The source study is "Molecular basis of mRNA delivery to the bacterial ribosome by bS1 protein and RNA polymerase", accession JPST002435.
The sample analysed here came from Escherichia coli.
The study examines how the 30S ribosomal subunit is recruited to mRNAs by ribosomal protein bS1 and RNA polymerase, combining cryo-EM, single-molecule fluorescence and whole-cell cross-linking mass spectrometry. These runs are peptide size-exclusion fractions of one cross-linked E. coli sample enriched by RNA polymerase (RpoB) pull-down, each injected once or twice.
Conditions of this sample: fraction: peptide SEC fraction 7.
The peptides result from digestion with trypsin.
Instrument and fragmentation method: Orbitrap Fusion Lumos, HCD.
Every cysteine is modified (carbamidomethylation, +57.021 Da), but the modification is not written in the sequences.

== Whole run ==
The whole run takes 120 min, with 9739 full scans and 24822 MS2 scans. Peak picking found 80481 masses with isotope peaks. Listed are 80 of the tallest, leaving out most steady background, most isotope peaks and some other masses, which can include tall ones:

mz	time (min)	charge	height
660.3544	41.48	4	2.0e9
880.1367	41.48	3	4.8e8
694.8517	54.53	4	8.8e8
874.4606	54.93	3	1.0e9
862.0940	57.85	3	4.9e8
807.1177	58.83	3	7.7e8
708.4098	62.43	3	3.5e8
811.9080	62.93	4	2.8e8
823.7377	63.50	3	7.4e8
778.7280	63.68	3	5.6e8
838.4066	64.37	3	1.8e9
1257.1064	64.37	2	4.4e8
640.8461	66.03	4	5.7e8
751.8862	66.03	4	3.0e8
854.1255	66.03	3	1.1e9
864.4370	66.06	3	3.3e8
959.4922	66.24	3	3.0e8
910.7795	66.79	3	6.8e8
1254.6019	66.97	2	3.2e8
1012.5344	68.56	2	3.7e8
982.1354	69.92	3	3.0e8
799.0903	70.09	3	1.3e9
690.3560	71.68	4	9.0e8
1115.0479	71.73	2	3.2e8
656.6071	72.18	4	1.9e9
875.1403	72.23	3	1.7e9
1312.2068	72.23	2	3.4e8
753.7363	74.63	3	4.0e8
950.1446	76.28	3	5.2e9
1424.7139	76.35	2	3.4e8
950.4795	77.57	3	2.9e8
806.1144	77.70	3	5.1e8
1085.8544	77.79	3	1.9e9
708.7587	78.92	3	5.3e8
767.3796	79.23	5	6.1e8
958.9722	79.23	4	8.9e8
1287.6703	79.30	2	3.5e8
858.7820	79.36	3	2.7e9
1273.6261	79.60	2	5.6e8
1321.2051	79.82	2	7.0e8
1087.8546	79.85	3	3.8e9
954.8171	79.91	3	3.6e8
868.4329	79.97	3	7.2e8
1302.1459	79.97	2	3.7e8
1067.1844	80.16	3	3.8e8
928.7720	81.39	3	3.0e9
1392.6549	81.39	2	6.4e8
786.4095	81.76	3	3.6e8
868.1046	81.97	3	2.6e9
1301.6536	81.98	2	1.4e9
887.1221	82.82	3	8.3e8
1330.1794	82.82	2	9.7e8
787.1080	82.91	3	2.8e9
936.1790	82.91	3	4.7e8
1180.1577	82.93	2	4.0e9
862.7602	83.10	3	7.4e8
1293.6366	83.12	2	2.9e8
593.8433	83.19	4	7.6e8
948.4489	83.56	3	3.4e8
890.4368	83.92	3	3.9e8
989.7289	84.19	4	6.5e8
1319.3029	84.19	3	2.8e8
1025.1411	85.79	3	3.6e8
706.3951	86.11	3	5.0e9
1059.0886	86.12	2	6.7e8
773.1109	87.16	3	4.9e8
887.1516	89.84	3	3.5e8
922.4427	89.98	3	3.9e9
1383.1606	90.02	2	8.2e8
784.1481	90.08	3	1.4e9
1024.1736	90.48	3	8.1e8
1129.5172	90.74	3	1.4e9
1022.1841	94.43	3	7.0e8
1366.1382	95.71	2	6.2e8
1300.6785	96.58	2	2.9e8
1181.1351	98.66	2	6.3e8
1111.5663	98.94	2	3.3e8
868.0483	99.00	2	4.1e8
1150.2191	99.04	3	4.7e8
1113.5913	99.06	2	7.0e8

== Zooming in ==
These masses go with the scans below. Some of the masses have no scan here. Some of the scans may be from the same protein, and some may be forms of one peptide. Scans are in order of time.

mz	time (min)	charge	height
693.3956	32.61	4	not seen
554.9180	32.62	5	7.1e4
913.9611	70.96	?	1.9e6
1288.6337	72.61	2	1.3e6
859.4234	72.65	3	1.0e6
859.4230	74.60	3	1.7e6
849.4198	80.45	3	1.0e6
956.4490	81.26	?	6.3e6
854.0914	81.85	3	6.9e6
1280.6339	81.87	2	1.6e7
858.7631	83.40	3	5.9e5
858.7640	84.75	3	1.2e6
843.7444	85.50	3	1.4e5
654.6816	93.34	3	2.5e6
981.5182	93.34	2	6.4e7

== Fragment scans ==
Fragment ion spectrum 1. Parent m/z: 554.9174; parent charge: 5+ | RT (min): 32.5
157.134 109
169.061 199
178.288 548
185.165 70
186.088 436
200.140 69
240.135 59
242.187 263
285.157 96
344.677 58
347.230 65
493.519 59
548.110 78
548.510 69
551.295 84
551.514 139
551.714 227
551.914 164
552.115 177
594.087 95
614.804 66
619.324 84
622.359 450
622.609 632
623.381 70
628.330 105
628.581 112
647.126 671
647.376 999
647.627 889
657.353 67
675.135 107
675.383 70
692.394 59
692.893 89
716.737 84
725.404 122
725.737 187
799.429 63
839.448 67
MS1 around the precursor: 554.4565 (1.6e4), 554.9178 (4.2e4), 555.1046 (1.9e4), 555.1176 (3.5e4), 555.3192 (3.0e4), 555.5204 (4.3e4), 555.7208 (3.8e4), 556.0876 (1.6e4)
Proposed peptides:
1) GQVLAKPGTIKPHTKFESEVYILSK, probability 0.90
Protein: Elongation factor Tu (tufA, P0A6N3)
Matched peaks: 169.061 -> b2-NH3, 186.088 -> b2, 285.157 -> b3, 347.230 -> y3, 551.514 -> precursor-NH3^5, 551.714 -> precursor-NH3^5 isotope, 551.914 -> precursor-NH3^5 2nd isotope, 552.115 -> precursor-NH3^5 3rd isotope, 623.381 -> y5, 716.737 -> b20+++, 725.404 -> y19+++, 725.737 -> y19+++ isotope, 839.448 -> y14++

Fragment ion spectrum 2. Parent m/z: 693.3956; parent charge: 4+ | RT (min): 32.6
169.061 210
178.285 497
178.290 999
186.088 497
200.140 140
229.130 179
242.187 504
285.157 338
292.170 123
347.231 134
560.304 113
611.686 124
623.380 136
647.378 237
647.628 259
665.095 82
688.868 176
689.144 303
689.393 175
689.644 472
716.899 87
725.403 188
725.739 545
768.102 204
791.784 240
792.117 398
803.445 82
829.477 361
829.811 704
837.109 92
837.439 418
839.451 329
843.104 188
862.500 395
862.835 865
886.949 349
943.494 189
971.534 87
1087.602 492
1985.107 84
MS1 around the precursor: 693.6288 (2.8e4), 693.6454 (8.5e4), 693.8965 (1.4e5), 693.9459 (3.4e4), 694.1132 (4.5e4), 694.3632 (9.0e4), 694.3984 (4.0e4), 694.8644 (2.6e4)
The same neutral mass as scan 1, at another charge and at about the same time. Recurring here: scan 1's b2, b3, y3, y5, y14++ and y19+++.
Proposed peptides:
1) GQVLAKPGTIKPHTKFESEVYILSK, probability 0.90
Protein: Elongation factor Tu (tufA, P0A6N3)
Matched peaks: 169.061 -> b2-NH3, 186.088 -> b2, 285.157 -> b3, 347.231 -> y3, 611.686 -> b17+++, 623.380 -> y5, 689.144 -> precursor-NH3++++, 689.393 -> precursor-NH3++++ isotope, 689.644 -> precursor-NH3++++ 2nd isotope, 725.403 -> y19+++, 768.102 -> y20+++, 791.784 -> y21+++, 792.117 -> y21+++ isotope, 829.477 -> y22+++, 829.811 -> y22+++ isotope, 839.451 -> y14++, 862.500 -> y23+++, 862.835 -> y23+++ isotope, 1087.602 -> y19++

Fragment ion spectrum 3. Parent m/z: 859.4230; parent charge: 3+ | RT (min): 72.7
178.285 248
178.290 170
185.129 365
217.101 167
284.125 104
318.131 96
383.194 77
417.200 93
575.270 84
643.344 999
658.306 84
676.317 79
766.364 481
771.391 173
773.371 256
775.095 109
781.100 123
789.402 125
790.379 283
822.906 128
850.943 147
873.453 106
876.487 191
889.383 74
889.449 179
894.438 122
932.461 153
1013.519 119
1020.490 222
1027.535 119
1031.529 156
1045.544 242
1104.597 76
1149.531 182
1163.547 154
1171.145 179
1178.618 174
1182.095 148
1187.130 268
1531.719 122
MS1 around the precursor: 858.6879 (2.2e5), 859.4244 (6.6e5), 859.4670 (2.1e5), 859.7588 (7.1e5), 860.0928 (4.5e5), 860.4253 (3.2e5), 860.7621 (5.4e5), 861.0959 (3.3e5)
Proposed peptides:
1) TTDVTGTIE(me)LPEGVEMVM(ox)PGDNIK, probability 0.90
Protein: Elongation factor Tu (tufA, P0A6N3)
Matched peaks: 284.125 -> internal PEG, 318.131 -> b3, 383.194 -> internal PEGV, 417.200 -> b4, 575.270 -> b6, 643.344 -> y6, 658.306 -> b7-H2O, 676.317 -> b7, 766.364 -> y14++, 771.391 -> b8-H2O, 789.402 -> b8, 790.379 -> y7, 822.906 -> y15++, 889.449 -> y8, 894.438 -> y16++, 932.461 -> b9, 1020.490 -> y9, 1027.535 -> b10-H2O, 1045.544 -> b10, 1149.531 -> y10, 1531.719 -> y14

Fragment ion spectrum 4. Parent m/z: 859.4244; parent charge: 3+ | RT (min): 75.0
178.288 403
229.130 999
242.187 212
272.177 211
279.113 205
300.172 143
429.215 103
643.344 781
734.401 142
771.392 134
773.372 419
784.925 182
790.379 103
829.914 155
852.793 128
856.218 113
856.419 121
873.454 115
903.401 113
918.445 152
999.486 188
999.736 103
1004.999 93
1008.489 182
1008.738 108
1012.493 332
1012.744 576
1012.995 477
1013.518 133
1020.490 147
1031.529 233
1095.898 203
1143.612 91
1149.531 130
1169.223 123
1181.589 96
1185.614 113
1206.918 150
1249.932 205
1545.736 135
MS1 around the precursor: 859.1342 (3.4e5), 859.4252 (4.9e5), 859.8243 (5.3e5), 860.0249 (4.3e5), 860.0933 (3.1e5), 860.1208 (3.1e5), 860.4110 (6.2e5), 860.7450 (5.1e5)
Proposed peptides:
1) TTDVTGTIELPE(me)GVEMVM(ox)PGDNIK, probability 0.20
2) TTDVTGTIELPE(me)GVEM(ox)VMPGDNIK, probability 0.15
Same sequence; the site is what is uncertain.
Protein: Elongation factor Tu (tufA, P0A6N3), if the peptide is right
Matched peaks under the best match: 242.187 -> y2-H2O, 643.344 -> y6, 771.392 -> b8-H2O, 773.372 -> y14++, 790.379 -> y7, 829.914 -> y15++, 918.445 -> b9, 1013.518 -> b10-H2O, 1020.490 -> y9, 1031.529 -> b10, 1149.531 -> y10, 1545.736 -> y14

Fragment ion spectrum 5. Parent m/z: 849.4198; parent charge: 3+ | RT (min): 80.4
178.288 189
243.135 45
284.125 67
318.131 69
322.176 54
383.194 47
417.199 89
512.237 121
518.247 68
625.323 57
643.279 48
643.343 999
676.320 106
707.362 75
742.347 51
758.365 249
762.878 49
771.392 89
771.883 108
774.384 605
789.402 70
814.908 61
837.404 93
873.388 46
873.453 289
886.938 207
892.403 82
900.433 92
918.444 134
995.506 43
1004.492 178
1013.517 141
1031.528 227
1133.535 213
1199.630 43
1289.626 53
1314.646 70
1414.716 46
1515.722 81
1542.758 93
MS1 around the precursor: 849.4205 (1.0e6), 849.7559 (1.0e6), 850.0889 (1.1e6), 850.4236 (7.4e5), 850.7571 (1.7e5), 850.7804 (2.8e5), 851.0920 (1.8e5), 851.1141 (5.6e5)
Relative to scan 3, this peptide measures about 30.01 Da lighter. The peaks in common include that scan's b3, b4, b7, b8 and y6.
Proposed peptides:
1) TTDVTGTIELPEGVEMVMPGDNIK, probability 0.99
Protein: Elongation factor Tu (tufA, P0A6N3)
Matched peaks: 243.135 -> internal IE, 284.125 -> internal PEG, 318.131 -> b3, 322.176 -> y6++, 383.194 -> internal PEGV, 417.199 -> b4, 512.237 -> internal PEGVE, 518.247 -> b5, 643.279 -> internal PEGVEM, 643.343 -> y6, 676.320 -> b7, 758.365 -> y14++, 771.392 -> b8-H2O, 774.384 -> y7, 789.402 -> b8, 814.908 -> y15++, 873.453 -> y8, 900.433 -> b9-H2O, 918.444 -> b9, 1004.492 -> y9, 1013.517 -> b10-H2O, 1031.528 -> b10, 1133.535 -> y10, 1289.626 -> y12, 1314.646 -> b13, 1515.722 -> y14, 1542.758 -> b15

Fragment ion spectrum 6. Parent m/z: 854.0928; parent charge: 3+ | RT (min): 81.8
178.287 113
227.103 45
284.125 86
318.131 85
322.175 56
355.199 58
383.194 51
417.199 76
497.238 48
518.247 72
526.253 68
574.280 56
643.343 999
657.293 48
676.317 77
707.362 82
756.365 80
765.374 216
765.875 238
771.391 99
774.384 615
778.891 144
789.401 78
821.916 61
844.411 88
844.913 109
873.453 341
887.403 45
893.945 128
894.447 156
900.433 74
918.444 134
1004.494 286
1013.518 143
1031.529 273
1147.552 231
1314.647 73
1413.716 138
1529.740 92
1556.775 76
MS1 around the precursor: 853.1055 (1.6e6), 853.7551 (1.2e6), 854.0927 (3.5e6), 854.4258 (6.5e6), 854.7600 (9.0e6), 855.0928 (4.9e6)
Relative to scan 5, this peptide measures about 14.02 Da heavier. Shared peaks include scan 5's b9, b10, b13, y6, y6++, y7, y8 and y9. Shifted by that mass, divided by the ion's charge: that scan's b15 to 1556.775, y10 to 1147.552, y14 to 1529.740, y14++ to 765.374, y15++ to 821.916.
Proposed peptides:
1) TTDVTGTIELPEGVE(me)MVMPGDNIK, probability 0.90
Protein: Elongation factor Tu (tufA, P0A6N3)
Matched peaks: 227.103 -> internal PE, 284.125 -> internal PEG, 318.131 -> b3, 322.175 -> y6++, 383.194 -> internal PEGV, 417.199 -> b4, 497.238 -> internal PGDNI, 518.247 -> b5, 526.253 -> internal PEGVE(me), 574.280 -> y10++, 643.343 -> y6, 657.293 -> internal PEGVE(me)M, 676.317 -> b7, 765.374 -> y14++, 765.875 -> y14++ isotope, 771.391 -> b8-H2O, 774.384 -> y7, 789.401 -> b8, 821.916 -> y15++, 873.453 -> y8, 900.433 -> b9-H2O, 918.444 -> b9, 1004.494 -> y9, 1013.518 -> b10-H2O, 1031.529 -> b10, 1147.552 -> y10, 1314.647 -> b13, 1413.716 -> b14, 1529.740 -> y14, 1556.775 -> b15

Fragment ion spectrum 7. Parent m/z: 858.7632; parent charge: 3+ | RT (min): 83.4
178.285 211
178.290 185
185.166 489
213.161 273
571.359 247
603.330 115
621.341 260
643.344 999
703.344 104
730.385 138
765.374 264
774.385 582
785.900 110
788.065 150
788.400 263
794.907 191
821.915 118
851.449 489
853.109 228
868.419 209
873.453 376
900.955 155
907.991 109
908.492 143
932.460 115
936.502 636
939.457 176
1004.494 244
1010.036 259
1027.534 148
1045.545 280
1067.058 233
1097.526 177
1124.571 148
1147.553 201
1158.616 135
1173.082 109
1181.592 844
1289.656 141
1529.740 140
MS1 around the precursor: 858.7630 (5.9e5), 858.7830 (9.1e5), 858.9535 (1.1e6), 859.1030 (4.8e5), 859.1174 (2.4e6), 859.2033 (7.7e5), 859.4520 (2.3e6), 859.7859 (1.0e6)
Proposed peptides:
1) TTDVTGTIE(me)LPEGVE(me)MVMPGDNIK, probability 0.25
2) TTD(me)VTGTIELPEGVE(me)MVMPGDNIK, probability 0.10
Same sequence; the site is what is uncertain.
Protein: Elongation factor Tu (tufA, P0A6N3), if the peptide is right
Matched peaks under the best match: 643.344 -> y6, 765.374 -> y14++, 774.385 -> y7, 821.915 -> y15++, 873.453 -> y8, 932.460 -> b9, 1004.494 -> y9, 1027.534 -> b10-H2O, 1045.545 -> b10, 1147.553 -> y10, 1529.740 -> y14

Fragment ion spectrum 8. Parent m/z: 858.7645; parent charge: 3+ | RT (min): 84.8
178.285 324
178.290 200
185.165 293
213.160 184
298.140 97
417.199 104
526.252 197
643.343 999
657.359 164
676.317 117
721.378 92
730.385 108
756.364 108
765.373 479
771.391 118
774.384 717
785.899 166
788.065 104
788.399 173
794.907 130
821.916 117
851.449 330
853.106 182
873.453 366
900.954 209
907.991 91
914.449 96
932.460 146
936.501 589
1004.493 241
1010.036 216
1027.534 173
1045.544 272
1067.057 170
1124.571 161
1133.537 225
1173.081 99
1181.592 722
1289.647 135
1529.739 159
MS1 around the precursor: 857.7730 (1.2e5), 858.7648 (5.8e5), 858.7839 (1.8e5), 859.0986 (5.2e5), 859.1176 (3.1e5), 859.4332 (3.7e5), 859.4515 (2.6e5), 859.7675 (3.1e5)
Proposed peptides:
1) TTDVTGTIE(me)LPE(me)GVEMVMPGDNIK, probability 0.40
Protein: Elongation factor Tu (tufA, P0A6N3), if the peptide is right
Matched peaks: 298.140 -> internal PE(me)G, 417.199 -> b4, 526.252 -> internal PE(me)GVE, 643.343 -> y6, 676.317 -> b7, 765.373 -> y14++, 771.391 -> b8-H2O, 774.384 -> y7, 821.916 -> y15++, 873.453 -> y8, 914.449 -> b9-H2O, 932.460 -> b9, 1004.493 -> y9, 1027.534 -> b10-H2O, 1045.544 -> b10, 1133.537 -> y10, 1529.739 -> y14

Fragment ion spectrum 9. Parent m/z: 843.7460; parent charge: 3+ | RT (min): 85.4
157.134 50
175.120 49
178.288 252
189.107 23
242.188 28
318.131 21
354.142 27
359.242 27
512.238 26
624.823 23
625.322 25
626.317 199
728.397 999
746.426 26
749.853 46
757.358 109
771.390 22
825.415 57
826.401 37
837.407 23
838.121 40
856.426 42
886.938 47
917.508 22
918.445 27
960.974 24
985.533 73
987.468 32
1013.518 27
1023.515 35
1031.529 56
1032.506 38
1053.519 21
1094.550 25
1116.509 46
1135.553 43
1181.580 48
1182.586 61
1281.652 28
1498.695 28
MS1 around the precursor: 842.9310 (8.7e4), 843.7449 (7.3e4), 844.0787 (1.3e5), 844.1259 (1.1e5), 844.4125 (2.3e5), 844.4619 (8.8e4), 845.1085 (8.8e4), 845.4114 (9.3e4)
Proposed peptides:
1) TTDVTGTIELPEGVEMVMPGDN(-nh3)IK, probability 0.35
Protein: Elongation factor Tu (tufA, P0A6N3), if the peptide is right
Matched peaks: 242.188 -> y2-H2O, 318.131 -> b3, 512.238 -> y5-NH3, 626.317 -> y6, 749.853 -> y14++, 757.358 -> y7, 771.390 -> b8-H2O, 856.426 -> y8, 918.445 -> b9, 987.468 -> y9, 1013.518 -> b10-H2O, 1031.529 -> b10, 1116.509 -> y10, 1498.695 -> y14

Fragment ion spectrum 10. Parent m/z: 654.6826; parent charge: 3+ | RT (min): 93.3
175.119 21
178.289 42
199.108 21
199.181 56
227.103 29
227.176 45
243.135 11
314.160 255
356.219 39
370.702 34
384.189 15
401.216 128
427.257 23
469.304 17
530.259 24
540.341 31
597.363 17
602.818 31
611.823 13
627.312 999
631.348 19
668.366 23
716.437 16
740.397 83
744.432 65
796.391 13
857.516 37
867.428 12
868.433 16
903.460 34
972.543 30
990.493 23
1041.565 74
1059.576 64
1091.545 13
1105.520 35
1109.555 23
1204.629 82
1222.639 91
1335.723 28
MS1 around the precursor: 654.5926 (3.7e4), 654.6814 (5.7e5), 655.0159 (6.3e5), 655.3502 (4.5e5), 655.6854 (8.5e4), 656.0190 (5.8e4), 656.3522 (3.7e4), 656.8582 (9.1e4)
Proposed peptides:
1) ILELAGFLDSYIPEPER, probability 0.99
Protein: Elongation factor Tu (tufA, P0A6N3)
Matched peaks: 175.119 -> y1, 199.108 -> internal PE-CO, 199.181 -> a2, 227.103 -> internal PE, 227.176 -> b2, 243.135 -> internal LE, 314.160 -> y5++, 356.219 -> b3, 370.702 -> y6++, 384.189 -> y3-NH3, 401.216 -> y3, 427.257 -> internal LELA, 469.304 -> b4, 530.259 -> y4, 540.341 -> b5, 597.363 -> b6, 627.312 -> y5, 716.437 -> a7, 740.397 -> y6, 744.432 -> b7, 857.516 -> b8, 868.433 -> y15++, 903.460 -> y7, 972.543 -> b9, 990.493 -> y8, 1041.565 -> b10-H2O, 1059.576 -> b10, 1105.520 -> y9, 1204.629 -> b11-H2O, 1222.639 -> b11, 1335.723 -> b12

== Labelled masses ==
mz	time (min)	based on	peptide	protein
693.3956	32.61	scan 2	GQVLAKPGTIKPHTKFESEVYILSK	tufA
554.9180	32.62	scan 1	GQVLAKPGTIKPHTKFESEVYILSK	tufA
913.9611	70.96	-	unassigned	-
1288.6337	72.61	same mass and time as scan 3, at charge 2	TTDVTGTIE(me)LPEGVEMVM(ox)PGDNIK	tufA
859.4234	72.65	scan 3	TTDVTGTIE(me)LPEGVEMVM(ox)PGDNIK	tufA
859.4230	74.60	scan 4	TTDVTGTIELPE(me)GVEMVM(ox)PGDNIK (only a guess)	tufA, if the peptide is right
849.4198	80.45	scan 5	TTDVTGTIELPEGVEMVMPGDNIK	tufA
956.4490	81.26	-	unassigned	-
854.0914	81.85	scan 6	TTDVTGTIELPEGVE(me)MVMPGDNIK	tufA
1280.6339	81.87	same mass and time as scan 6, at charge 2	TTDVTGTIELPEGVE(me)MVMPGDNIK	tufA
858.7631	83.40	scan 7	TTDVTGTIE(me)LPEGVE(me)MVMPGDNIK (only a guess)	tufA, if the peptide is right
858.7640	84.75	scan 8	TTDVTGTIE(me)LPE(me)GVEMVMPGDNIK (only a guess)	tufA, if the peptide is right
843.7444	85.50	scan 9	TTDVTGTIELPEGVEMVMPGDN(-nh3)IK (only a guess)	tufA, if the peptide is right
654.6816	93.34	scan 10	ILELAGFLDSYIPEPER	tufA
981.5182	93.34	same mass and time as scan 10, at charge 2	ILELAGFLDSYIPEPER	tufA

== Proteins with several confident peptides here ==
- Scans 1, 2, 3, 5, 6 and 10: 3 peptides of Elongation factor Tu (tufA, P0A6N3). These scans cover residues 189-205, 290-314 and 335-358 of its 394 residues. Scans 4, 7, 8 and 9 may belong here too.